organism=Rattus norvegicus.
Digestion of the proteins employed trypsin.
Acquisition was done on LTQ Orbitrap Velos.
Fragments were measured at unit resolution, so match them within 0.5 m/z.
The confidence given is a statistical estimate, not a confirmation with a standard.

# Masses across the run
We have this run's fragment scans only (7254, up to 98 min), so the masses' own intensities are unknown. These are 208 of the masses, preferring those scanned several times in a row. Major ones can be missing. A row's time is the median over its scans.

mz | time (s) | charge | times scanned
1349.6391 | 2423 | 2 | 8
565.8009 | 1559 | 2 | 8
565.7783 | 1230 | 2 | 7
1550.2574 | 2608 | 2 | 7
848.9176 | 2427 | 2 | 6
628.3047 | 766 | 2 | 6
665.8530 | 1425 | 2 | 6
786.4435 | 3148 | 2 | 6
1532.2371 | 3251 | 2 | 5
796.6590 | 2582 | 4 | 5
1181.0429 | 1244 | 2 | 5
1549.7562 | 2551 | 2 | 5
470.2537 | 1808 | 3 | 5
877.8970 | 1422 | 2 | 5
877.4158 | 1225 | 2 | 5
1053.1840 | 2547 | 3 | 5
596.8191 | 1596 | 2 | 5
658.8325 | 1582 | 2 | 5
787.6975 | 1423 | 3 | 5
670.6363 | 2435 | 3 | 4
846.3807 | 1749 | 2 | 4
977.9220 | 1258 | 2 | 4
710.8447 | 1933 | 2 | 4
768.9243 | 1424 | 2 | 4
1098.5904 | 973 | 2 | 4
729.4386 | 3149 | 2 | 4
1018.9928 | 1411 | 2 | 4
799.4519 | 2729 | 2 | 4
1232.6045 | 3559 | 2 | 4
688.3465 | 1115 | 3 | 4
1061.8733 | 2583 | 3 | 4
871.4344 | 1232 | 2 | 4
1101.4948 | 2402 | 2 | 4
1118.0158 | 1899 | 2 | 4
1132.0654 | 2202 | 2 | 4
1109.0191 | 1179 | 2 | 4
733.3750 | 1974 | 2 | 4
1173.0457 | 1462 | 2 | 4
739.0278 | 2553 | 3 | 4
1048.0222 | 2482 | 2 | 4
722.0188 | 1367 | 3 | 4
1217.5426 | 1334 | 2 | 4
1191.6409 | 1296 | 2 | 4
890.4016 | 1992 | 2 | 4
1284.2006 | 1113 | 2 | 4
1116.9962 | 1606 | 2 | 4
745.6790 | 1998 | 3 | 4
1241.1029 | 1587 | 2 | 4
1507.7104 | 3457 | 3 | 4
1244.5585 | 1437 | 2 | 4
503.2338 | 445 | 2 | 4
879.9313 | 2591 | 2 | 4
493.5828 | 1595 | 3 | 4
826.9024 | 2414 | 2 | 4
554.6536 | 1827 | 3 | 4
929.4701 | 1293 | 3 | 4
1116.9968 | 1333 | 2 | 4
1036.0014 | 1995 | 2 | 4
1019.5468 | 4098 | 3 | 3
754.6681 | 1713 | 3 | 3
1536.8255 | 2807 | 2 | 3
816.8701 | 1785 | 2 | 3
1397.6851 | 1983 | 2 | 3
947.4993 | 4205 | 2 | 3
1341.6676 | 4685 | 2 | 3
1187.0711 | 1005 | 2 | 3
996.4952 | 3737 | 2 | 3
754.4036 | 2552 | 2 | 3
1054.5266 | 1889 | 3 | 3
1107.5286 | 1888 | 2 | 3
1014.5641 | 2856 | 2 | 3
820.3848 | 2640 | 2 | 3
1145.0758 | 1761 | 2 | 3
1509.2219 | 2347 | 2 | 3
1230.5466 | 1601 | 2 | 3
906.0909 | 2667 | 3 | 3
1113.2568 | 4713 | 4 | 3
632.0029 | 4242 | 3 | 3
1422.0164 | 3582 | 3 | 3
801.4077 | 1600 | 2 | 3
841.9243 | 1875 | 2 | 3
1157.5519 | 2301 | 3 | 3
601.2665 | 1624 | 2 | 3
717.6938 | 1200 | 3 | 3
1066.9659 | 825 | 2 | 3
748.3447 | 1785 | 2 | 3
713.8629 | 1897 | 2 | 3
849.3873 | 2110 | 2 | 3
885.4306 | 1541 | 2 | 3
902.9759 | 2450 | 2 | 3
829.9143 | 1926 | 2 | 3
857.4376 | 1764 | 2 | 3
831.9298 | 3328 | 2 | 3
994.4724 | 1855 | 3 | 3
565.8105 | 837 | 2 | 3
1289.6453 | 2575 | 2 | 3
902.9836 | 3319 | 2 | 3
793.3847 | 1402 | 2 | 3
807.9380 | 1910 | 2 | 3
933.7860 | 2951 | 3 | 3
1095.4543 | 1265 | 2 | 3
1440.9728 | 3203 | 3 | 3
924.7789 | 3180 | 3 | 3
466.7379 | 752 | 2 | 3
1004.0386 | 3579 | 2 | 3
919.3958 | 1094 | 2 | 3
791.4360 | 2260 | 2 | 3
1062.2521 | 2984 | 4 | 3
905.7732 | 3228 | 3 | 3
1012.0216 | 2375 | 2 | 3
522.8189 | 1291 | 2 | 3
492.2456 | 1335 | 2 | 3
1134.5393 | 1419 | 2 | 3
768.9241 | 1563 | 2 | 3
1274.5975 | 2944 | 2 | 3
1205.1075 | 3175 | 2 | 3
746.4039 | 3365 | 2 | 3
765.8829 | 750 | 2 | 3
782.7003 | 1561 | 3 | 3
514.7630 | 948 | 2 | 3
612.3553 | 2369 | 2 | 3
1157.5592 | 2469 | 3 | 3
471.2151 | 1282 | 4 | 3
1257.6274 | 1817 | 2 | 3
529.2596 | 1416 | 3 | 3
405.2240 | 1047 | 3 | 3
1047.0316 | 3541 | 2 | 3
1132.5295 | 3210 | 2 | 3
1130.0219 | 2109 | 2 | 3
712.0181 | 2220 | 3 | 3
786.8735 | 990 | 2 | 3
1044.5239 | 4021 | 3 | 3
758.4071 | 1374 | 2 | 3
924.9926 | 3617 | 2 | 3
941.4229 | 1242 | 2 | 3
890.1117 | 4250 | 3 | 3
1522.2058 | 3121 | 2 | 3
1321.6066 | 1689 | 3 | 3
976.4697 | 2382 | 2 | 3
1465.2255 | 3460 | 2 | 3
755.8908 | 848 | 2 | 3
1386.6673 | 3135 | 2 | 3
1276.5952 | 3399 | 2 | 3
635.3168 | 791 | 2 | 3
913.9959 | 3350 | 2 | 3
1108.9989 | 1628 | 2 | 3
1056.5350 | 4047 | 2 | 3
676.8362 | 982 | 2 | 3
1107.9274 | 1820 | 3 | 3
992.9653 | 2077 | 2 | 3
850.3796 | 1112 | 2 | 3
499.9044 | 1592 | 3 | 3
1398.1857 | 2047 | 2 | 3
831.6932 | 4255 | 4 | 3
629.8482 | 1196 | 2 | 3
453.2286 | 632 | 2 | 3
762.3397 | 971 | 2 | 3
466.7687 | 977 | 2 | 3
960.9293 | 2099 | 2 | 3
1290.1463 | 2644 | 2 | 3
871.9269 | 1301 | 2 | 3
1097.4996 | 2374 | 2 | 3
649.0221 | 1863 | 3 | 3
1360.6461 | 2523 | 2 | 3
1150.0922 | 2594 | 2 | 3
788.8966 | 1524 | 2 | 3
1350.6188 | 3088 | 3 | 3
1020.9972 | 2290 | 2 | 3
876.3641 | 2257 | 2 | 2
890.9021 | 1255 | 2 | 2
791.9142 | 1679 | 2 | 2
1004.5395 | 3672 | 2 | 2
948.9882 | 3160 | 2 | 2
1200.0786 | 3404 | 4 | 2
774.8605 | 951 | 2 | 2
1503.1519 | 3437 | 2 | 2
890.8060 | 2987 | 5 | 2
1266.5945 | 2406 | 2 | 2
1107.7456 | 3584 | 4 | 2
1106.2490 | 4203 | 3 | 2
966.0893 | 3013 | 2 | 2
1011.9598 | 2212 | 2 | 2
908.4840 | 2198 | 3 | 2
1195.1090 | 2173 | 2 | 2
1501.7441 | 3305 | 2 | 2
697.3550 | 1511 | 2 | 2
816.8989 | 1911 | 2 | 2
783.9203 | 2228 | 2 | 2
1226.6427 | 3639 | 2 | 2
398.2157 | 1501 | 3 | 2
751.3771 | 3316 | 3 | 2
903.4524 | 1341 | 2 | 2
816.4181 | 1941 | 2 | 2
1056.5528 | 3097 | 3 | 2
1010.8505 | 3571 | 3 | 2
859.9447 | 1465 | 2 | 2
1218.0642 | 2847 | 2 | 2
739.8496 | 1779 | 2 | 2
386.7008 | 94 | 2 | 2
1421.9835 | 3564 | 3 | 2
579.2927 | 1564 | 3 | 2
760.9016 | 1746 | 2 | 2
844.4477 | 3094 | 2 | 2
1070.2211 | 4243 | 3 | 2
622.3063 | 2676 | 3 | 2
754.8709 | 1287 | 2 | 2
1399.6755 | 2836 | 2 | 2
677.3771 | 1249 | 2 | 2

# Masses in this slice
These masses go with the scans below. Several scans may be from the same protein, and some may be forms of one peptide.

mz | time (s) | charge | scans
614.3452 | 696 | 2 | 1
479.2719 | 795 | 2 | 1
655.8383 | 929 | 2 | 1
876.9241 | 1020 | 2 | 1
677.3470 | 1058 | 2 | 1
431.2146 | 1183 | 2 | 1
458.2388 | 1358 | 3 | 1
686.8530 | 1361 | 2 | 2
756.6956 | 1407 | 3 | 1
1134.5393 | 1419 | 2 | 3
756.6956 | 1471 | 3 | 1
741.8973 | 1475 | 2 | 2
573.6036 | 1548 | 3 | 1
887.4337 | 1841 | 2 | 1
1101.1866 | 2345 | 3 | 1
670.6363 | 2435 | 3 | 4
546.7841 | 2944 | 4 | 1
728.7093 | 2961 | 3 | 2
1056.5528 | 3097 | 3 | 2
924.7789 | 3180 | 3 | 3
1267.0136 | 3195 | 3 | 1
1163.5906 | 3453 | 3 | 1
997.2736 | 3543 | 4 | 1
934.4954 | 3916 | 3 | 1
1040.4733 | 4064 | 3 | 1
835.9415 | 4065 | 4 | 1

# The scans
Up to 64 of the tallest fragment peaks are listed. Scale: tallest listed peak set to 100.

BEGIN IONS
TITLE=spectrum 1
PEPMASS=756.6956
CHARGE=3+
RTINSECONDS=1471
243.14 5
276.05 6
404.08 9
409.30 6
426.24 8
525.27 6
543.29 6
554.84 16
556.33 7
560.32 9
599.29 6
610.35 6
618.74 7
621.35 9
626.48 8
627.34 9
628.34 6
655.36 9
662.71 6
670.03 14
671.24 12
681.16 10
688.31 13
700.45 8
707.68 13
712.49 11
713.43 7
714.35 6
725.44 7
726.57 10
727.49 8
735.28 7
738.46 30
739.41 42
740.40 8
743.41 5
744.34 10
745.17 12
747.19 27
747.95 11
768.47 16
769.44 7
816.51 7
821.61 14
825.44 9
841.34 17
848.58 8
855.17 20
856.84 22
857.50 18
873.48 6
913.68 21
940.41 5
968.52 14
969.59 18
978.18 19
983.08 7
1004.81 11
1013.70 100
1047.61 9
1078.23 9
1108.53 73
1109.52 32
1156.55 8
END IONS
Top hit: LEAELAEIHSETEQQQQER
Confidence: very high
Protein: Phakinin (Bfsp2, D3ZER2)
Interpreted peaks:
b2	243.14
y4-NH3	543.29
b5	556.33
y4	560.32
a6	599.29
b6	627.34
y5	688.31
y11++	700.45
b7-H2O	738.46
y6	816.51
y13++	821.61
b15++	855.17
y14++	856.84
y15++	913.68
y16++	978.18
b17++	983.08
y17++	1013.70
b18++	1047.61
y18++	1078.23

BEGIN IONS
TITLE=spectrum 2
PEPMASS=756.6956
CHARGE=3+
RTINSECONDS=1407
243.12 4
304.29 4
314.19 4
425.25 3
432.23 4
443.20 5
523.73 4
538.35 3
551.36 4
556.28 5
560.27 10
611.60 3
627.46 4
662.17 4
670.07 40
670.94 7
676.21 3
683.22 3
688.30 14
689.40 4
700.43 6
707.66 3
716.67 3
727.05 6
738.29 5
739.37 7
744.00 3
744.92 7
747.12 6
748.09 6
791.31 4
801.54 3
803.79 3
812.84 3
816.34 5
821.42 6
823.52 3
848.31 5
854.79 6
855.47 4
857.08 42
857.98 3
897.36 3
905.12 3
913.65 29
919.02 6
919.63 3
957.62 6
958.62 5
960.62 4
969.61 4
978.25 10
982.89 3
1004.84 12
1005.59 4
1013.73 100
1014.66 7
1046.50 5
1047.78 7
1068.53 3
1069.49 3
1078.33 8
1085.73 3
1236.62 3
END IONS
The same precursor as scan 1. Shared peaks include scan 1's y6, y11++, y13++, y14++, y15++, y16++, y17++ and y18++.
Top hit: LEAELAEIHSETEQQQQER
Confidence: very high
Protein: Phakinin (Bfsp2, D3ZER2)
Interpreted peaks:
b2	243.12
y2	304.29
b3	314.19
b4-H2O	425.25
y3	432.23
b4	443.20
b5	556.28
y4	560.27
b6	627.46
y5	688.30
y5 M+1	689.40
y11++	700.43
b13++	727.05
y6	816.34
y13++	821.42
y14++	857.08
y15++	913.65
b16++	919.02
y16++	978.25
y17-H2O++ or y17-NH3++	1004.84
y17++	1013.73
y8	1046.50
y18++	1078.33

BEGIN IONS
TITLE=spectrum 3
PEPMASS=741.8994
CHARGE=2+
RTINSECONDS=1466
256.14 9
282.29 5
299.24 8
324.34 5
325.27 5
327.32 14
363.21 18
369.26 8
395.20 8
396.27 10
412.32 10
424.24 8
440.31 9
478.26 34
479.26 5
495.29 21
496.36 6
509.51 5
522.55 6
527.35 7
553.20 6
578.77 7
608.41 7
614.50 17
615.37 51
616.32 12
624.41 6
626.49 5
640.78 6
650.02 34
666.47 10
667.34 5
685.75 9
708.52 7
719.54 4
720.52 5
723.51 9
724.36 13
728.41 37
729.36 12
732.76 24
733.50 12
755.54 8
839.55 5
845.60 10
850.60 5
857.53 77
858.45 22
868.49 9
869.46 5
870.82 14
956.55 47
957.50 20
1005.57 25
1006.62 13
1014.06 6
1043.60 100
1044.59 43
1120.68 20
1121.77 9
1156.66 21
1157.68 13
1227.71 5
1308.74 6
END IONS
Top hit: LAAALSVELHDTSR
Confidence: very high
Protein: Phakinin (Bfsp2, D3ZER2)
Interpreted peaks:
b3	256.14
a4	299.24
b4	327.32
y3	363.21
a5	412.32
b5	440.31
y4	478.26
y4 M+1	479.26
b6-H2O	509.51
y9++	522.55
b6	527.35
y10++	578.77
b7-H2O	608.41
y11++	614.50
y5	615.37
y5 M+1	616.32
b7	626.49
y12++	650.02
y13++	685.75
y6	728.41
y6 M+1	729.36
precursor-H2O++	732.76
b8	755.54
y7-H2O	839.55
b9-H2O	850.60
y7	857.53
y7 M+1	858.45
b9	868.49
b9 M+1	869.46
y8	956.55
y8 M+1	957.50
b10	1005.57
b10 M+1	1006.62
y9	1043.60
y9 M+1	1044.59
b11	1120.68
b11 M+1	1121.77
y10	1156.66
y10 M+1	1157.68
y11	1227.71
b13	1308.74

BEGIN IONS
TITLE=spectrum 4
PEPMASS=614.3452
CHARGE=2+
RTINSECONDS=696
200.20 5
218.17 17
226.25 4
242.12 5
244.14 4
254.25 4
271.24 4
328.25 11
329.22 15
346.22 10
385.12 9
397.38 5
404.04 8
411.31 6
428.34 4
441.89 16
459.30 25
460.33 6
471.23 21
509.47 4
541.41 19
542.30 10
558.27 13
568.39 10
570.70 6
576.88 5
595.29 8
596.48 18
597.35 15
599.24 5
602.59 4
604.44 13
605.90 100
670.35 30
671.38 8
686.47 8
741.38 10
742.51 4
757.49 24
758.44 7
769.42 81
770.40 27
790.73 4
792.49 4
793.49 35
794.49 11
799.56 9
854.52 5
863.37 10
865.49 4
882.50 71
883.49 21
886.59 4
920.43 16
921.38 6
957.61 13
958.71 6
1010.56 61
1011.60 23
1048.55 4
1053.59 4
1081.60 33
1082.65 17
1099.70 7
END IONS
Top hit: NRAEAGAVLQAK
Confidence: very high
Protein: Phakinin (Bfsp2, D3ZER2)
Interpreted peaks:
y2-H2O	200.20
y2	218.17
b2-NH3	254.25
b2	271.24
y3-H2O	328.25
y3-NH3	329.22
y3	346.22
b9++	441.89
y4	459.30
y4 M+1	460.33
b4	471.23
y5-NH3 or b11++	541.41
b5	542.30
y5	558.27
b6	599.24
b7	670.35
b7 M+1	671.38
y7	686.47
a8	741.38
y8	757.49
y8 M+1	758.44
b8	769.42
b8 M+1	770.40
a9	854.52
b9-NH3	865.49
b9	882.50
b9 M+1	883.49
y9	886.59
y10	957.61
y10 M+1	958.71
b10	1010.56
b10 M+1	1011.60
a11	1053.59
b11	1081.60
b11 M+1	1082.65

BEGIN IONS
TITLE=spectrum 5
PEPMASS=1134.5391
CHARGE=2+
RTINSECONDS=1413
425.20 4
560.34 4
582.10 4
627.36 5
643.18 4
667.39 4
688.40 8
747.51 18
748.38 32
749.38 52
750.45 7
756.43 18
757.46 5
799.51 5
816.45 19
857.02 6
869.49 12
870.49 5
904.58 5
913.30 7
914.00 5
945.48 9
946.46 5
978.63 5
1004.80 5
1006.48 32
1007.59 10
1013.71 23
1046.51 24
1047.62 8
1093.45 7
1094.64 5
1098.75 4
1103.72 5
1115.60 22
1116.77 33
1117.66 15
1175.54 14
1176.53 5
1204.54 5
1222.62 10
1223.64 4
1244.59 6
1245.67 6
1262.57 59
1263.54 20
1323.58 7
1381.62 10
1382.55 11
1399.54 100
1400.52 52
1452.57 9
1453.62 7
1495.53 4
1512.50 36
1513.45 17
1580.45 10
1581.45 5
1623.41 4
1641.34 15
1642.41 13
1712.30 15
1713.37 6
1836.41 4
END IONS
The same neutral mass as scan 1, in a different charge state. The peaks in common include scan 1's b6, y4, y5, y6, y14++ and y17++.
Top hit: LEAELAEIHSETEQQQQER
Confidence: very high
Protein: Phakinin (Bfsp2, D3ZER2)
Interpreted peaks:
b4-H2O	425.20
y4	560.34
b6	627.36
y5	688.40
b7	756.43
b7 M+1	757.46
y6-NH3	799.51
y6	816.45
y14++	857.02
b8	869.49
b8 M+1	870.49
y15-H2O++	904.58
y7	945.48
y7 M+1	946.46
b9	1006.48
b9 M+1	1007.59
y17++	1013.71
y8	1046.51
y8 M+1	1047.62
b10	1093.45
b10 M+1	1094.64
y9	1175.54
y9 M+1	1176.53
b11-H2O	1204.54
b11	1222.62
b11 M+1	1223.64
y10-H2O	1244.59
y10-NH3	1245.67
y10	1262.57
y10 M+1	1263.54
b12	1323.58
y11-H2O	1381.62
y11-NH3	1382.55
y11	1399.54
y11 M+1	1400.52
b13	1452.57
b13 M+1	1453.62
y12	1512.50
y12 M+1	1513.45

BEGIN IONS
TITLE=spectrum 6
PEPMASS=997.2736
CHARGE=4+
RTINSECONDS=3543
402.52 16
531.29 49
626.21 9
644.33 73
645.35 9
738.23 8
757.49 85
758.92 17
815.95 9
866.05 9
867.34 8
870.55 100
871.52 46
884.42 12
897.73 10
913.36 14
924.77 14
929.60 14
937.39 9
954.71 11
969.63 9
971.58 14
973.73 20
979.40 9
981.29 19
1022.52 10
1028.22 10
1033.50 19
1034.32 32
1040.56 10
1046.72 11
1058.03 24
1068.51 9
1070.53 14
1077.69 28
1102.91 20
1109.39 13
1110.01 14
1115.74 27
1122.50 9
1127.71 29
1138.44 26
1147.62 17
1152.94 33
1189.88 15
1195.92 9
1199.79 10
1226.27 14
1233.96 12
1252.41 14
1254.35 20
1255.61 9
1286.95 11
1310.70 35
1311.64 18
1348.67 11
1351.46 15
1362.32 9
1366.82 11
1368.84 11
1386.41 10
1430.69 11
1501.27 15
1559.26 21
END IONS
Top hit: SLLGKDVLFLKDC[Carbamidomethyl]VGSEVENAC[Carbamidomethyl]ANPAAGTVILLENLR
Confidence: high
Protein: Phosphoglycerate kinase 1 (Pgk1, P16617)
Interpreted peaks:
y4	531.29
y5	644.33
y5 M+1	645.35
y6	757.49
y7	870.55
y7 M+1	871.52
y8	969.63
b9	973.73
b18++	981.29
b20++	1102.91
y10	1127.71
b21++	1138.44
b33+++	1152.94
y23++	1199.79
b35+++	1233.96
b24++	1310.70
y13	1366.82
b27++	1430.69
b30++	1559.26

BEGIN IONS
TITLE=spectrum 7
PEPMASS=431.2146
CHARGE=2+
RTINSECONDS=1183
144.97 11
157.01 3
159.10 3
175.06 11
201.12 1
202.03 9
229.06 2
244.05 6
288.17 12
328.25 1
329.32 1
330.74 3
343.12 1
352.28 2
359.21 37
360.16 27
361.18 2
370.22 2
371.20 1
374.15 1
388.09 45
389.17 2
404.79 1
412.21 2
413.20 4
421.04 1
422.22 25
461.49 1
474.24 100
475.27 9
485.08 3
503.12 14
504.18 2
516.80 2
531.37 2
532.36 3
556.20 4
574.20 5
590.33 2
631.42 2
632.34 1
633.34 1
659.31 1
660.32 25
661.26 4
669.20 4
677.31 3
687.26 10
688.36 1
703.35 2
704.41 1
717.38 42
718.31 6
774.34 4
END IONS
Top hit: SGGWDALR
Confidence: very high
Protein: Phakinin (Bfsp2, D3ZER2)
Interpreted peaks:
b2	144.97
y1-H2O	157.01
imm W	159.10
y1	175.06
b3	202.03
y2	288.17
y5++	330.74
y3	359.21
b4	388.09
b4 M+1	389.17
precursor-H2O++	422.22
y4	474.24
y4 M+1	475.27
b5-H2O	485.08
b5	503.12
b5 M+1	504.18
b6-H2O	556.20
b6	574.20
y5	660.32
y5 M+1	661.26
b7-H2O	669.20
b7	687.26
b7 M+1	688.36
y6	717.38
y6 M+1	718.31
y7	774.34

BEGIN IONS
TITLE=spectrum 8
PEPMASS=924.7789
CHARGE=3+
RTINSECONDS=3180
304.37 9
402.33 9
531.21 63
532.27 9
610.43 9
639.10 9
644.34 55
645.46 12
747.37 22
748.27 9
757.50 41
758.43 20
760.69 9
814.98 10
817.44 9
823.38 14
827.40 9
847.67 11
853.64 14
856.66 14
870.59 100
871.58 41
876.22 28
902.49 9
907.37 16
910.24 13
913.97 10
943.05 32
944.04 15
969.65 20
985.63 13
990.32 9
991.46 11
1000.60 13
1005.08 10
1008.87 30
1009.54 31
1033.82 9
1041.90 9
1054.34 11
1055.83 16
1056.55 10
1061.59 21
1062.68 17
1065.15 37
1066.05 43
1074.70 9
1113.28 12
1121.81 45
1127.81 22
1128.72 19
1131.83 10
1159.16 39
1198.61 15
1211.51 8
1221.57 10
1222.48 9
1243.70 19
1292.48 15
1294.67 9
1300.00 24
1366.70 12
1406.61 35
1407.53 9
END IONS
Against scan 6, the neutral mass is about 1213.75 Da lighter. The peaks in common include that scan's y4, y5, y6, y7, y8 and y13. Moved by the same mass, divided by the ion's charge: that scan's b27++ to 823.38 (b16++ here).
Top hit: DC[Carbamidomethyl]VGSEVENAC[Carbamidomethyl]ANPAAGTVILLENLR
Confidence: very high
Protein: Phosphoglycerate kinase 1 (Pgk1, P16617)
Interpreted peaks:
y3	402.33
y4	531.21
y4 M+1	532.27
y5	644.34
y5 M+1	645.46
b7	747.37
b7 M+1	748.27
y6	757.50
y6 M+1	758.43
b16++	823.38
y7-NH3	853.64
y16++	856.66
y7	870.59
y7 M+1	871.58
b8	876.22
b18++	902.49
b19-H2O++	943.05
y8	969.65
b9	990.32
b20++	1008.87
b10	1061.59
b10 M+1	1062.68
b21++	1065.15
b22++	1121.81
y10 or y21++	1127.81
y11	1198.61
b11	1221.57
b11 M+1	1222.48
b12	1292.48
b25++	1300.00
y13	1366.70
b13	1406.61
b13 M+1	1407.53

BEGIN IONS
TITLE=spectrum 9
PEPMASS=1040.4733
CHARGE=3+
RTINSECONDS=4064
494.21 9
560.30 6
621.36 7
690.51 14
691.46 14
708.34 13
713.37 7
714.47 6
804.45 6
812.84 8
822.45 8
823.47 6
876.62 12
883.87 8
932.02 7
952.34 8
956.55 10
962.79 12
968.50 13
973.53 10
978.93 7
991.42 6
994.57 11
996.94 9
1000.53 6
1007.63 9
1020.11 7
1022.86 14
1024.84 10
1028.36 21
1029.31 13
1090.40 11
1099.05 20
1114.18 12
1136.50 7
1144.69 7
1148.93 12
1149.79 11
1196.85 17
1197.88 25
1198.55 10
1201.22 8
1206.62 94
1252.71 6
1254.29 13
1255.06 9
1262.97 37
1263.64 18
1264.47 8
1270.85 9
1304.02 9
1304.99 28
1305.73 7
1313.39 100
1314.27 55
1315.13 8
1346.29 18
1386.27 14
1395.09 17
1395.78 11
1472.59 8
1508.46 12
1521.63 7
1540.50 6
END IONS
Top hit: DTNYTLN[Deamidated]TDSLDWALYDHLMDFLADR
Confidence: very low
Protein: Complement component 1 Q subcomponent-binding protein, mitochondrial (C1qbp, O35796), if the peptide is right
Interpreted peaks:
b4	494.21
y5	621.36
b6	708.34
y14++	883.87
y15-H2O++	932.02
y24+++	968.50
y19++	1148.93
y20++	1206.62
y21-H2O++	1254.29
y21++	1262.97
y22++	1313.39
y23-H2O++	1386.27
y23++	1395.09
y11	1395.78
b13	1540.50

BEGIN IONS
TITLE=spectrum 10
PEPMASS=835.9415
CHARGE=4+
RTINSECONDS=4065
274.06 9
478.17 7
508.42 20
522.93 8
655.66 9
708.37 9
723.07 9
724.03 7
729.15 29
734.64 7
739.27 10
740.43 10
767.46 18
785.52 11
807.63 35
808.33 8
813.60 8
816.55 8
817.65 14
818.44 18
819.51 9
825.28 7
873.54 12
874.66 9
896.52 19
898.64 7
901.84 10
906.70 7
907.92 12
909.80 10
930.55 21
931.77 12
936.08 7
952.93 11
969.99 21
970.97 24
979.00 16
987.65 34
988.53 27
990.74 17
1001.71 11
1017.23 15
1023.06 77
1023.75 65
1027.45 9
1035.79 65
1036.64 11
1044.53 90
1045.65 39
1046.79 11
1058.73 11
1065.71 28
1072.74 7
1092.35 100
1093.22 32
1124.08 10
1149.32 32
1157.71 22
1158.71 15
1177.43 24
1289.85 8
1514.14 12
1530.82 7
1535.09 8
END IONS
Top hit: VADKIQLINNMLDKVNEMIIGGGM[Oxidation]AFTFLK via the M+1 peak
Confidence: very low
Other candidates: VADKIQLINN[Deamidated]MLDKVNEMIIGGGM[Oxidation]AFTFLK (very low); VADKIQLINNMLDKVN[Deamidated]EMIIGGGM[Oxidation]AFTFLK (very low); VADKIQLIN[Deamidated]NMLDKVNEMIIGGGM[Oxidation]AFTFLK (very low)
Protein: Phosphoglycerate kinase 1 (Pgk1, P16617), if the peptide is right
Interpreted peaks (best match):
y4	508.42
y10++	522.93
b21+++	785.52
y7	873.54
y8	930.55
b17++	969.99
y9	987.65
y9 M+1	988.53
b18++	1035.79
y10	1044.53
y10 M+1	1045.65
b19++	1092.35
y11	1157.71
y11 M+1	1158.71
b21++	1177.43
y14	1530.82

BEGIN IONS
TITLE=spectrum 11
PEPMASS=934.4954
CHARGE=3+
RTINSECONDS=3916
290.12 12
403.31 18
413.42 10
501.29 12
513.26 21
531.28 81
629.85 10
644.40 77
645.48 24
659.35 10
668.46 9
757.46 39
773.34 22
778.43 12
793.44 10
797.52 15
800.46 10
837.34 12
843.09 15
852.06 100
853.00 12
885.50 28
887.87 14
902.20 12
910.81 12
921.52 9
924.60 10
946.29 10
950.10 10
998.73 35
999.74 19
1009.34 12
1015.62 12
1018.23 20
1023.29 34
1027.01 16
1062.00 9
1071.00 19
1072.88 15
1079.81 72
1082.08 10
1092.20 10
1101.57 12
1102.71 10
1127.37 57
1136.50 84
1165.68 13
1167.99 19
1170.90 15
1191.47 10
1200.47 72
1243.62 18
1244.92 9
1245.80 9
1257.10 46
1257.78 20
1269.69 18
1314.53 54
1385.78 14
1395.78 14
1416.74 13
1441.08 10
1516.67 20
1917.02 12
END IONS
Top hit: TTLPEFDKEELLQC[Carbamidomethyl]VLQLIQLDR
Confidence: very high
Protein: Branched-chain-amino-acid aminotransferase, cytosolic (Bcat1, P54690)
Interpreted peaks:
y2	290.12
y3	403.31
y4-H2O	513.26
y4	531.28
y5	644.40
y5 M+1	645.48
y6	757.46
b13++	773.34
y13-H2O++ or y19+++	797.52
y7	885.50
b16-H2O++	950.10
y8	998.73
b17++	1023.29
b18++	1079.81
b19-H2O++	1127.37
b19++	1136.50
b20++	1200.47
y20++	1243.62
b21++	1257.10
y10	1257.78
b22++	1314.53
y11	1385.78
b12	1416.74
b16	1917.02

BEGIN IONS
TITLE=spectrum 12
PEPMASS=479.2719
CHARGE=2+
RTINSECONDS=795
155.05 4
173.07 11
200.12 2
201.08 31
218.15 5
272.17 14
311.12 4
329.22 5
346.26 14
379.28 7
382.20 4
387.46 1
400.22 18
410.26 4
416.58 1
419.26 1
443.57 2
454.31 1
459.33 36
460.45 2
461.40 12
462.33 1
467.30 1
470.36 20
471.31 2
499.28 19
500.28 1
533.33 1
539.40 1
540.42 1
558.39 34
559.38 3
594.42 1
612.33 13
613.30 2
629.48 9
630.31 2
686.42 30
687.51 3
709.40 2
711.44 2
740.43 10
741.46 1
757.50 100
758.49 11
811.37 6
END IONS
Against scan 4, this peptide measures about 270.15 Da lighter. Recurring here: that scan's y2, y3, y4, y5, y7 and y8. Shifted by that mass: scan 4's b4 to 201.08 (b2 here), b5 to 272.17 (b3 here), b7 to 400.22 (b5 here), b8 to 499.28 (b6 here), b9 to 612.33 (b7 here).
Top hit: AEAGAVLQAK
Confidence: very high
Protein: Phakinin (Bfsp2, D3ZER2)
Interpreted peaks:
a2	173.07
b2	201.08
y2	218.15
b3	272.17
b4-H2O	311.12
y3	346.26
y8++	379.28
b5-H2O	382.20
b5	400.22
y4	459.33
y4 M+1	460.45
precursor-H2O++	470.36
b6	499.28
b6 M+1	500.28
y5	558.39
y5 M+1	559.38
b7	612.33
b7 M+1	613.30
y6	629.48
y6 M+1	630.31
y7	686.42
y7 M+1	687.51
b8	740.43
b8 M+1	741.46
y8	757.50
y8 M+1	758.49
b9	811.37

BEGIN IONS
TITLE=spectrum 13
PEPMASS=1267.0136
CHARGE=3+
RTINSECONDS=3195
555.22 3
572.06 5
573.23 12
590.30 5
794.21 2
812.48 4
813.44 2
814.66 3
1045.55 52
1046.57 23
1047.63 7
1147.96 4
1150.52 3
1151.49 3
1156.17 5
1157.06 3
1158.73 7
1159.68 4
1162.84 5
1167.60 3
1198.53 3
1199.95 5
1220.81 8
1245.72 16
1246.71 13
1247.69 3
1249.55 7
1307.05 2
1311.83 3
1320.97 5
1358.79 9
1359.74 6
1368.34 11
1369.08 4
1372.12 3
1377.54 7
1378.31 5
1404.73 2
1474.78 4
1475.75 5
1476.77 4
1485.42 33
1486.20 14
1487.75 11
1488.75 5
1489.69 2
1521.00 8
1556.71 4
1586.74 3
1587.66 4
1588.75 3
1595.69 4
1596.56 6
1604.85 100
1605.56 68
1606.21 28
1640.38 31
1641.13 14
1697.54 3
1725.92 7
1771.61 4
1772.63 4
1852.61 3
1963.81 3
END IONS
Top hit: NSFGLAPAAPLQVHAPLSPNQTVEISLPLNTVGSVMK via the M+1 peak
Confidence: moderate
Protein: AP-1 complex subunit beta-1 (Ap1b1, P52303), if the peptide is right
Interpreted peaks:
b6-NH3	573.23
b6	590.30
b9-NH3	812.48
b9-NH3 M+1	813.44
y10	1045.55
y10 M+1	1046.57
b23++	1156.17
y11	1158.73
y11 M+1	1159.68
y22++	1162.84
b12	1167.60
b24++	1220.81
y12	1245.72
y12 M+1	1246.71
b26-H2O++	1311.83
y13	1358.79
y13 M+1	1359.74
b27-H2O++	1368.34
b15	1474.78
y28++	1485.42
y14	1487.75
y14 M+1	1488.75
y29++	1521.00
y31++	1604.85
y32++	1640.38

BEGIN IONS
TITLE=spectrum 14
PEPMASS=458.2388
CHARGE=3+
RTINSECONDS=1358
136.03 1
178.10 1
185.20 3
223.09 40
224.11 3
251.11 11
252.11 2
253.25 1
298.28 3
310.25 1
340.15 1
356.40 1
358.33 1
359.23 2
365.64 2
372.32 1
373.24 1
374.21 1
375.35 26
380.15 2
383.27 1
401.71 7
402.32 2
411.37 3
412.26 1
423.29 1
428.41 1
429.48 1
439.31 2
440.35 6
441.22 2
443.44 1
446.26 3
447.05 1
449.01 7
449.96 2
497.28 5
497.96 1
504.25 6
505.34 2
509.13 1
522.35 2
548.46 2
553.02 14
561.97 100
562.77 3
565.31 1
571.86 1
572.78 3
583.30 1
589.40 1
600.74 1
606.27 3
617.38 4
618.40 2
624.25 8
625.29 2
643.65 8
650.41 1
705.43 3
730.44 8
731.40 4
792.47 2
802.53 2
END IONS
Top hit: SYEEDVKVLYK
Confidence: very high
Protein: Phakinin (Bfsp2, D3ZER2)
Interpreted peaks:
a2	223.09
b2	251.11
y6++	375.35
y8++	497.28
y4-H2O	504.25
y9-H2O++	553.02
y9++	561.97
b5-H2O	606.27
b5	624.25
b5 M+1	625.29
y10++	643.65

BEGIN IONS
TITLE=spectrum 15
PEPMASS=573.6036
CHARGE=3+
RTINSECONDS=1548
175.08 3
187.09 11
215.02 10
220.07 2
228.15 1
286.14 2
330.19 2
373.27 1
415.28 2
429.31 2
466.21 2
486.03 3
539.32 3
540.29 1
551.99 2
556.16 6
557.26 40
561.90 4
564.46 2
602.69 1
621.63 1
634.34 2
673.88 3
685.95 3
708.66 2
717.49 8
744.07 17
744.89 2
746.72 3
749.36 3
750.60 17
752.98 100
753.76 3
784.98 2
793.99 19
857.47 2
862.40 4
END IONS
Top hit: DVASYHALLDREESN
Confidence: very high
Protein: Phakinin (Bfsp2, D3ZER2)
Interpreted peaks:
a2	187.09
b2	215.02
y2	220.07
b3	286.14
b9++	486.03
y11++	673.88
b12++	685.95
y12++	717.49
y13-H2O++ or b7	744.07
y6	749.36
b13++	750.60
y13++	752.98
b14++	793.99
b8	857.47
y7	862.40

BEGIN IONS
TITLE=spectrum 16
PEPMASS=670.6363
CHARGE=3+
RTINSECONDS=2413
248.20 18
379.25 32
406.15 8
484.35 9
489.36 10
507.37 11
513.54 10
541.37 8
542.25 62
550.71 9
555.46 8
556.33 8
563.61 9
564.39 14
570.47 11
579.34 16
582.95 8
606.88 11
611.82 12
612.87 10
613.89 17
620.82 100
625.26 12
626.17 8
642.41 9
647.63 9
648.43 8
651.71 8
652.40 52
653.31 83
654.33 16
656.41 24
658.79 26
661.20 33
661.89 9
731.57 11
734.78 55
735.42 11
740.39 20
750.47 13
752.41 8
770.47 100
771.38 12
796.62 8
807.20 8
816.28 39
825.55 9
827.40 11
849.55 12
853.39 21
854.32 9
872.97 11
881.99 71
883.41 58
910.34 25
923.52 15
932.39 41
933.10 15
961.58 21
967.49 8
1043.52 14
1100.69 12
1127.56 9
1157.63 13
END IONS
Top hit: N[Deamidated]HATAEDLGGC[Carbamidomethyl]LVEYMTK
Confidence: high
Protein: Phakinin (Bfsp2, D3ZER2)
Interpreted peaks:
y2	248.20
y3	379.25
b10++	484.35
y4	542.25
y9++	550.71
b11-H2O++	555.46
b11++	564.39
y10-H2O++	570.47
y10++	579.34
b12-H2O++	611.82
b12++	620.82
b6	625.26
y5-H2O	653.31
b14++	734.78
b7	740.39
y6-H2O	752.41
y6	770.47
y6 M+1	771.38
b15++	816.28
b8	853.39
b8 M+1	854.32
b16-H2O++	872.97
b16++	881.99
y7	883.41
b9	910.34
b17-H2O++	923.52
b17++	932.39
b10	967.49
y8	1043.52
b11	1127.56
y10	1157.63

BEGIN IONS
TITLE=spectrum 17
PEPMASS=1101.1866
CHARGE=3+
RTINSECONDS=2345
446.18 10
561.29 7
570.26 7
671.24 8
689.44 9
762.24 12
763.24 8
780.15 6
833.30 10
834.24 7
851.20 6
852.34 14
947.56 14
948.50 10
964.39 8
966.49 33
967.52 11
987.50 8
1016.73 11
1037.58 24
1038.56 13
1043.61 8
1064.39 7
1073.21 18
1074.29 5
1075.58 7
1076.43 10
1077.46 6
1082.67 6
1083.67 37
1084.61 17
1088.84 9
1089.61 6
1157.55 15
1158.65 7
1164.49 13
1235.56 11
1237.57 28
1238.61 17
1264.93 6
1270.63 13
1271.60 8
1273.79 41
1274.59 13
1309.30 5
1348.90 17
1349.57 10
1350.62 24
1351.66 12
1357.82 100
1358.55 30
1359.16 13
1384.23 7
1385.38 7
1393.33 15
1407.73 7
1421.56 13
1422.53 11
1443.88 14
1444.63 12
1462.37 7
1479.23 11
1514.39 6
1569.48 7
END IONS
Top hit: SSGLATAPAPGPERN[Deamidated]HATAEDLGGC[Carbamidomethyl]LVEYMTK
Confidence: low
Other candidates: SSGLATAPAPGPER[Deamidated]NHATAEDLGGC[Carbamidomethyl]LVEYMTK (very low)
Too few site-determining ions to place the modification firmly.
Protein: Phakinin (Bfsp2, D3ZER2)
Interpreted peaks (best match):
b7-H2O	570.26
y5	671.24
b21++	1016.73
y8	1043.61
b22++	1073.21
y19++	1083.67
y10	1157.55
y10 M+1	1158.65
y11	1270.63
y11 M+1	1271.60
y23++	1273.79
y24++	1309.30
y25++	1357.82
y26-H2O++	1384.23
y26++	1393.33
b15	1407.73
y27++	1443.88
b29++	1462.37
y28++	1479.23

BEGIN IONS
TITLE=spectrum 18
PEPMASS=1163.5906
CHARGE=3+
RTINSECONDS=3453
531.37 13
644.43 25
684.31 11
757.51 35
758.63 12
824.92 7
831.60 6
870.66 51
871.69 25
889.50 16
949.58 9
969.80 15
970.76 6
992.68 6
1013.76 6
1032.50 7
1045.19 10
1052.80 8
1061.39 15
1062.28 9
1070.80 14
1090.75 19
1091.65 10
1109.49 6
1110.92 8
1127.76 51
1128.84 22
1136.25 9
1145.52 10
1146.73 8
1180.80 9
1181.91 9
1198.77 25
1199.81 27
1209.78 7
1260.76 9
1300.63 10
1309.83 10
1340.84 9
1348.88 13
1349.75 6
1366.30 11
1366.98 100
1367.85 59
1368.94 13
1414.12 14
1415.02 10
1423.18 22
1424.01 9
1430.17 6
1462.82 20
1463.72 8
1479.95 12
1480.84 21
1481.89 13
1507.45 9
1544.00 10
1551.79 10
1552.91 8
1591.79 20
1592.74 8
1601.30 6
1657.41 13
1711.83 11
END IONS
Top hit: DVLFLKDC[Carbamidomethyl]VGSEVENAC[Carbamidomethyl]ANPAAGTVILLENLR via the M+1 peak
Confidence: moderate
Protein: Phosphoglycerate kinase 1 (Pgk1, P16617), if the peptide is right
Interpreted peaks:
y4	531.37
y5	644.43
y6	757.51
y6 M+1	758.63
b7	831.60
y7	870.66
y7 M+1	871.69
y8	969.80
y8 M+1	970.76
y19++	1013.76
y9-H2O or b19-H2O++	1052.80
y9	1070.80
b9	1090.75
b9 M+1	1091.65
y10	1127.76
y10 M+1	1128.84
b21++	1145.52
y11-H2O	1180.80
y11	1198.77
y23++	1199.81
b23++	1209.78
b25-H2O++	1300.63
b25++	1309.83
y13-H2O	1348.88
y13-H2O M+1	1349.75
b26++	1366.30
y13	1366.98
y13 M+1	1367.85
b27++	1423.18
b13	1462.82
b13 M+1	1463.72
y14	1480.84
y14 M+1	1481.89
y28++	1507.45
b29++	1544.00
b14	1591.79
b14 M+1	1592.74
b31++	1657.41

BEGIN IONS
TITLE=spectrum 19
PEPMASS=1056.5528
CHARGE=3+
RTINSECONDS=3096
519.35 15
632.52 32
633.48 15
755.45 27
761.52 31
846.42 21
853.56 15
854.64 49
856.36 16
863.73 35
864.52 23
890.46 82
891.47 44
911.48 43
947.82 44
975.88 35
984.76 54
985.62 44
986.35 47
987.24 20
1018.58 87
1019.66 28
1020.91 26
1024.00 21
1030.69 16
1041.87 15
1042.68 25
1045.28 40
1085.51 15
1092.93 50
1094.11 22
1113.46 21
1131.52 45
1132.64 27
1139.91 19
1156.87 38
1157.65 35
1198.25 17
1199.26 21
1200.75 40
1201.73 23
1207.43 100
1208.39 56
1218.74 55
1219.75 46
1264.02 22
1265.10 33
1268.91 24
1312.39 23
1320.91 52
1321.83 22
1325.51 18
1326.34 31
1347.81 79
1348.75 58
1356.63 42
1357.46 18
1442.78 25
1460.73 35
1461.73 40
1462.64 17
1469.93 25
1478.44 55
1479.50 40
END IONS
Top hit: VIDEANLTKTDLEHQIESLKEELGSLSR
Confidence: very high
Protein: Phakinin (Bfsp2, D3ZER2)
Interpreted peaks:
y5	519.35
y6	632.52
y6 M+1	633.48
b7	755.45
y7	761.52
b15++	854.64
b8	856.36
y15++	863.73
y8	890.46
y8 M+1	891.47
y25+++	947.82
b17++	975.88
y17++	984.76
y9	1018.58
y9 M+1	1019.66
b10	1085.51
y19++	1092.93
y10	1131.52
y10 M+1	1132.64
b20++	1139.91
y20++	1156.87
y21-H2O++	1198.25
b11	1200.75
b11 M+1	1201.73
y21++	1207.43
y11	1218.74
y11 M+1	1219.75
y22++	1264.02
b22++	1268.91
y23++	1320.91
b23++	1325.51
y12	1347.81
y12 M+1	1348.75
y24++	1356.63
b13	1442.78
y13	1460.73
y26++	1478.44

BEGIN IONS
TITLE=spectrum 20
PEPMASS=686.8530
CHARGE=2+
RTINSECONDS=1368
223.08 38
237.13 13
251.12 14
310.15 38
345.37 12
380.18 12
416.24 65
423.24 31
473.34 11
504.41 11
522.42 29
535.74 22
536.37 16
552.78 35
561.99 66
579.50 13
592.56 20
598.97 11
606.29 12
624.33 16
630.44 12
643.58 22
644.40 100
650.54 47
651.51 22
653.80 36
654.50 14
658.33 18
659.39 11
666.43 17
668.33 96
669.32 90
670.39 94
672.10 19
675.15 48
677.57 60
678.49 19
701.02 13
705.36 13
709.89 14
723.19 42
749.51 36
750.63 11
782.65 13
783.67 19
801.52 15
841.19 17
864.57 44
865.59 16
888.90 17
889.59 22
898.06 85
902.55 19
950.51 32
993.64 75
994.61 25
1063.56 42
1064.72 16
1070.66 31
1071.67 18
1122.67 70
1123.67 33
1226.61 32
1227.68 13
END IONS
The same neutral mass as scan 14, in a different charge state and at about the same time. The peaks in common include scan 14's b2, b5, y9++ and y10++.
Top hit: SYEEDVKVLYK
Confidence: very high
Protein: Phakinin (Bfsp2, D3ZER2)
Interpreted peaks:
a2	223.08
b2	251.12
y2	310.15
b3	380.18
y3	423.24
y4-H2O	504.41
y4	522.42
y9++	561.99
b5-H2O	606.29
b5	624.33
y10++	643.58
y5	650.54
y5 M+1	651.51
precursor-H2O++	677.57
b6-H2O	705.36
b6	723.19
y6	749.51
y6 M+1	750.63
y7	864.57
y7 M+1	865.59
b8	950.51
y8	993.64
y8 M+1	994.61
b9	1063.56
b9 M+1	1064.72
y9	1122.67
y9 M+1	1123.67
b10	1226.61
b10 M+1	1227.68

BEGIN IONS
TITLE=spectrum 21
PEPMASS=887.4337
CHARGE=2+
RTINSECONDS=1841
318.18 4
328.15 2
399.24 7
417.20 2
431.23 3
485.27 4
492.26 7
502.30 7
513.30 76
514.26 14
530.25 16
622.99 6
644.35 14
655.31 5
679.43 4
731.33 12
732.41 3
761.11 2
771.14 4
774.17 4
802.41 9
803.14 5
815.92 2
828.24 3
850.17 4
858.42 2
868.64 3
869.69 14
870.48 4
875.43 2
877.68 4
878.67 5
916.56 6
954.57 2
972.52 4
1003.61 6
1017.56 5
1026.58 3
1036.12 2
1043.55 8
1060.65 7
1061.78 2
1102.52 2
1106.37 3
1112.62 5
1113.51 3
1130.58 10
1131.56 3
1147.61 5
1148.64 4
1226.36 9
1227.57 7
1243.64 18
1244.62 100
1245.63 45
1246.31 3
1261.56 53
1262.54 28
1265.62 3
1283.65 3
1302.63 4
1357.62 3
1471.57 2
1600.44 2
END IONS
Top hit: VAMDLPSGSNASMPLQR
Confidence: very high
Protein: Phakinin (Bfsp2, D3ZER2)
Interpreted peaks:
b4	417.20
y4	513.30
y4 M+1	514.26
b5	530.25
y12++	622.99
y5	644.35
y13++	679.43
y6	731.33
y6 M+1	732.41
y7	802.41
b9	858.42
y8	916.56
b10-H2O	954.57
b10	972.52
y9	1003.61
b11-NH3	1026.58
y10	1060.65
y10 M+1	1061.78
a12	1102.52
b12-H2O	1112.62
b12 or y11-NH3	1130.58
y11	1147.61
y11 M+1	1148.64
b13-H2O	1243.64
y12	1244.62
y12 M+1	1245.63
b13	1261.56
b13 M+1	1262.54
y13	1357.62
b15	1471.57

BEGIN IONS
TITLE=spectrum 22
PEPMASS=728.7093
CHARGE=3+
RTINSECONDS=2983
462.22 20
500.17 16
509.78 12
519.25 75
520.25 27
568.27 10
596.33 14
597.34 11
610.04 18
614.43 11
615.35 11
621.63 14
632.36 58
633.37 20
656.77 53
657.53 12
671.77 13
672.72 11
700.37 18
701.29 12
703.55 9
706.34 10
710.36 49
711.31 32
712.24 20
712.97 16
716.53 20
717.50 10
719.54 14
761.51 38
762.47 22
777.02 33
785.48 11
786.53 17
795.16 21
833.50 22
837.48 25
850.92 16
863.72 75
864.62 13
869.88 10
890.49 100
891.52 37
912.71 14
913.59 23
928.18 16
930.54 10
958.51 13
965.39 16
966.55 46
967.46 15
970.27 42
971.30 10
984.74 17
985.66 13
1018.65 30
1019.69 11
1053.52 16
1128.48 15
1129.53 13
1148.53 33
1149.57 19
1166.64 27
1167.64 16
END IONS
Against scan 19, the neutral mass is about 983.53 Da lighter. Shared peaks include scan 19's y5, y6, y7, y8, y9, y15++ and y17++. Shifted by that mass, divided by the ion's charge: that scan's b22++ to 777.02 (b13++ here), b23++ to 833.50 (b14++ here).
Top hit: TDLEHQIESLKEELGSLSR
Confidence: very high
Protein: Phakinin (Bfsp2, D3ZER2)
Interpreted peaks:
y4	462.22
y9++	509.78
y5	519.25
y5 M+1	520.25
b5	596.33
y11++	610.04
y6-H2O	614.43
y6	632.36
y6 M+1	633.37
y17+++	656.77
b12-H2O++	703.55
b6-H2O	706.34
y7	761.51
y7 M+1	762.47
b13++	777.02
y14++	795.16
b14++	833.50
b7	837.48
y15++	863.72
y8	890.49
y8 M+1	891.52
y16++	928.18
b8	966.55
b8 M+1	967.46
y17++	984.74
y9	1018.65
y9 M+1	1019.69
b9	1053.52
b10	1166.64
b10 M+1	1167.64

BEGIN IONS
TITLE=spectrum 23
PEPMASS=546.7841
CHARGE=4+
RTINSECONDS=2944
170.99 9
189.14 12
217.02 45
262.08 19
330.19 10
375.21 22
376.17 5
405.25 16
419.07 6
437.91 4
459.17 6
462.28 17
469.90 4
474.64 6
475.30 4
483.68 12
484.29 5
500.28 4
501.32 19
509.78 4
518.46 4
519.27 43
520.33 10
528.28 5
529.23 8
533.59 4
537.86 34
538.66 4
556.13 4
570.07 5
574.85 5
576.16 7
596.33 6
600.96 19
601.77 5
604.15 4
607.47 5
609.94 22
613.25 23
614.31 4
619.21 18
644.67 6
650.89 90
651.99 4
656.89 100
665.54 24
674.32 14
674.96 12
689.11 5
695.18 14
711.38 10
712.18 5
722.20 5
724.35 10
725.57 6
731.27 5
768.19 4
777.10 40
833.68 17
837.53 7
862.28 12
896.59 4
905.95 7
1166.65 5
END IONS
Same neutral mass as scan 22, at another charge. Shared peaks include scan 22's b10, b13++, b14++, y4, y5, y9++, y11++ and y17+++.
Top hit: TDLEHQIESLKEELGSLSR
Confidence: very high
Protein: Phakinin (Bfsp2, D3ZER2)
Interpreted peaks:
a2	189.14
b2	217.02
y2	262.08
b3	330.19
y3	375.21
y3 M+1	376.17
b4	459.17
y4	462.28
b8++	483.68
y9++	509.78
y5	519.27
y5 M+1	520.33
b5	596.33
y11-H2O++	600.96
y11++	609.94
y16+++	619.21
y17+++	656.89
y12-H2O++	665.54
y12++	674.32
y18+++	695.18
b6	724.35
b13++	777.10
b14++	833.68
b7	837.53
b15++	862.28
b10	1166.65

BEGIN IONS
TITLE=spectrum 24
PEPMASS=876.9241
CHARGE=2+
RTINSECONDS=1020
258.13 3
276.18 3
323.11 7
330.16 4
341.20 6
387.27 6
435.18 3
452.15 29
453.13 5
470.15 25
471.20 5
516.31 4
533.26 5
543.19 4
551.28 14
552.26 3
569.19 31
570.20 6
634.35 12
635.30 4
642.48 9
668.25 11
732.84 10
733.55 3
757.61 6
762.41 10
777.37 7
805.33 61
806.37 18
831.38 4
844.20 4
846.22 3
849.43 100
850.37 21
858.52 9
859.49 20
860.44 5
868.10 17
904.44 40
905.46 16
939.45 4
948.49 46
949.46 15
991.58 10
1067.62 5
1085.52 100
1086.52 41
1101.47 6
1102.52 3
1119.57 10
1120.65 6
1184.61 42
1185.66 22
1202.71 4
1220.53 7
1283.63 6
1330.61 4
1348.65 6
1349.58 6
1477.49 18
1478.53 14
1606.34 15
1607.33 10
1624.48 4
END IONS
Top hit: [Gln->pyro-Glu]-QQTEVVHVSQTQEEK
Confidence: very high
Protein: Phakinin (Bfsp2, D3ZER2)
Interpreted peaks:
y2-H2O	258.13
y2	276.18
b3-H2O	323.11
b3	341.20
y3-H2O	387.27
b4-H2O	452.15
b4	470.15
b4 M+1	471.20
y4-NH3	516.31
y4	533.26
y9++	543.19
b5-H2O	551.28
b5	569.19
b5 M+1	570.20
y5	634.35
y5 M+1	635.30
y11++	642.48
b6	668.25
y6	762.41
a7	777.37
b7	805.33
b7 M+1	806.37
y7-H2O	831.38
y7	849.43
y7 M+1	850.37
precursor-H2O++	868.10
b8	904.44
b8 M+1	905.46
y8	948.49
y8 M+1	949.46
b9	991.58
y9-H2O	1067.62
y9	1085.52
y9 M+1	1086.52
b10-H2O	1101.47
b10	1119.57
b10 M+1	1120.65
y10	1184.61
y10 M+1	1185.66
b11-H2O	1202.71
b11	1220.53
y11	1283.63
b12-H2O	1330.61
b12	1348.65
b12 M+1	1349.58

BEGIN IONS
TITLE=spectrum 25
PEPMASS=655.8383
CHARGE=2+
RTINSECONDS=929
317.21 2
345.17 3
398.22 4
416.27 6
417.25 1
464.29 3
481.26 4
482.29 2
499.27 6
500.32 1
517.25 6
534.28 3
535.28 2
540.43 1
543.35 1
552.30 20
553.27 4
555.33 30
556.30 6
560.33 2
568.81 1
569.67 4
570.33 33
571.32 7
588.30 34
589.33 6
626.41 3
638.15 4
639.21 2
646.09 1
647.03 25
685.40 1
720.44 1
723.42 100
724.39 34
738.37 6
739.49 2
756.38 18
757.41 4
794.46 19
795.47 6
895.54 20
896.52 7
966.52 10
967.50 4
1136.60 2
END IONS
Top hit: SSGLATAPAPGPER
Confidence: very high
Protein: Phakinin (Bfsp2, D3ZER2)
Interpreted peaks:
a4	317.21
b4	345.17
b5-H2O	398.22
b5	416.27
b5 M+1	417.25
b6-H2O	499.27
b6-H2O M+1	500.32
b6	517.25
y5	555.33
y5 M+1	556.30
b7-H2O	570.33
b7	588.30
b7 M+1	589.33
y6	626.41
precursor-H2O++	647.03
b8	685.40
y7	723.42
y7 M+1	724.39
b9-H2O	738.37
b9-H2O M+1	739.49
b9	756.38
b9 M+1	757.41
y8	794.46
y8 M+1	795.47
y9	895.54
y9 M+1	896.52
y10	966.52
y10 M+1	967.50

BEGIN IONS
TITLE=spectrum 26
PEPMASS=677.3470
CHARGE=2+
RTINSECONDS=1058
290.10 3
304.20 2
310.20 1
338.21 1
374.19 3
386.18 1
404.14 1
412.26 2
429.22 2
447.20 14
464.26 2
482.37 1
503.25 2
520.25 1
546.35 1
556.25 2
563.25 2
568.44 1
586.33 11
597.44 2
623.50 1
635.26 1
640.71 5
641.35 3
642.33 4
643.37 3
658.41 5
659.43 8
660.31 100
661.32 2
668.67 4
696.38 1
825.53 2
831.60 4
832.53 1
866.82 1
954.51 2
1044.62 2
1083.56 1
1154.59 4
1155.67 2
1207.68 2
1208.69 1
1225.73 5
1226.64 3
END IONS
Top hit: KAAEEEVSSLYK
Confidence: high
Protein: Phakinin (Bfsp2, D3ZER2)
Interpreted peaks:
y5	597.44
b6-NH3	641.35
b6	658.41
precursor-H2O++	668.67
y8	954.51
b10	1044.62
y10	1154.59
y10 M+1	1155.67
y11	1225.73
y11 M+1	1226.64

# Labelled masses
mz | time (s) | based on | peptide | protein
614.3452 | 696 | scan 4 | NRAEAGAVLQAK | Bfsp2
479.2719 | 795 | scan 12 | AEAGAVLQAK | Bfsp2
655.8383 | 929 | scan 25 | SSGLATAPAPGPER | Bfsp2
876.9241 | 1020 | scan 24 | [Gln->pyro-Glu]-QQTEVVHVSQTQEEK | Bfsp2
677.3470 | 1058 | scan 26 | KAAEEEVSSLYK | Bfsp2
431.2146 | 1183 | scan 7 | SGGWDALR | Bfsp2
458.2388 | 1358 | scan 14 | SYEEDVKVLYK | Bfsp2
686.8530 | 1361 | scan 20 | SYEEDVKVLYK | Bfsp2
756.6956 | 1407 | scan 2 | LEAELAEIHSETEQQQQER | Bfsp2
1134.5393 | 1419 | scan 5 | LEAELAEIHSETEQQQQER | Bfsp2
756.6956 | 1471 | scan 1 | LEAELAEIHSETEQQQQER | Bfsp2
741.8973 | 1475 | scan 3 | LAAALSVELHDTSR | Bfsp2
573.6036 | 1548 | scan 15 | DVASYHALLDREESN | Bfsp2
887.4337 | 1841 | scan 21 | VAMDLPSGSNASMPLQR | Bfsp2
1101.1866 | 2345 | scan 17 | SSGLATAPAPGPERN[Deamidated]HATAEDLGGC[Carbamidomethyl]LVEYMTK (site uncertain) | Bfsp2
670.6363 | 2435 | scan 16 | N[Deamidated]HATAEDLGGC[Carbamidomethyl]LVEYMTK | Bfsp2
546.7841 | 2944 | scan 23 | TDLEHQIESLKEELGSLSR | Bfsp2
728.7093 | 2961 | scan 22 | TDLEHQIESLKEELGSLSR | Bfsp2
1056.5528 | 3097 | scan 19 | VIDEANLTKTDLEHQIESLKEELGSLSR | Bfsp2
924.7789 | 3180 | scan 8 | DC[Carbamidomethyl]VGSEVENAC[Carbamidomethyl]ANPAAGTVILLENLR | Pgk1
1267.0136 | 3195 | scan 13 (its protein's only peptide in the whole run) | NSFGLAPAAPLQVHAPLSPNQTVEISLPLNTVGSVMK via the M+1 peak (uncertain) | Ap1b1, if the peptide is right (rests on one peptide)
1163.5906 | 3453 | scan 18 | DVLFLKDC[Carbamidomethyl]VGSEVENAC[Carbamidomethyl]ANPAAGTVILLENLR via the M+1 peak (uncertain) | Pgk1, if the peptide is right
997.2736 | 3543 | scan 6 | SLLGKDVLFLKDC[Carbamidomethyl]VGSEVENAC[Carbamidomethyl]ANPAAGTVILLENLR | Pgk1
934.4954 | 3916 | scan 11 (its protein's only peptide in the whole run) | TTLPEFDKEELLQC[Carbamidomethyl]VLQLIQLDR | Bcat1 (rests on one peptide)
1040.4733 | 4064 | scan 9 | DTNYTLN[Deamidated]TDSLDWALYDHLMDFLADR (only a guess) | C1qbp, if the peptide is right
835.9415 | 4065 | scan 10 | VADKIQLINNMLDKVNEMIIGGGM[Oxidation]AFTFLK via the M+1 peak (only a guess) | Pgk1, if the peptide is right

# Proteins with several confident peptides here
- Scans 1, 2, 3, 4, 5, 7, 12, 14, 15, 16, 17, 19, 20, 21, 22, 23, 24, 25 and 26: 15 peptides of Phakinin (Bfsp2, D3ZER2). These scans cover residues 6-22, 91-122, 148-155, 201-251, 287-327, 371-389 and 402-416 of its 416 residues.
- Scans 6 and 8: 2 peptides of Phosphoglycerate kinase 1 (Pgk1, P16617). These scans cover residues 87-123 of its 417 residues. Scans 10 and 18 may belong here too.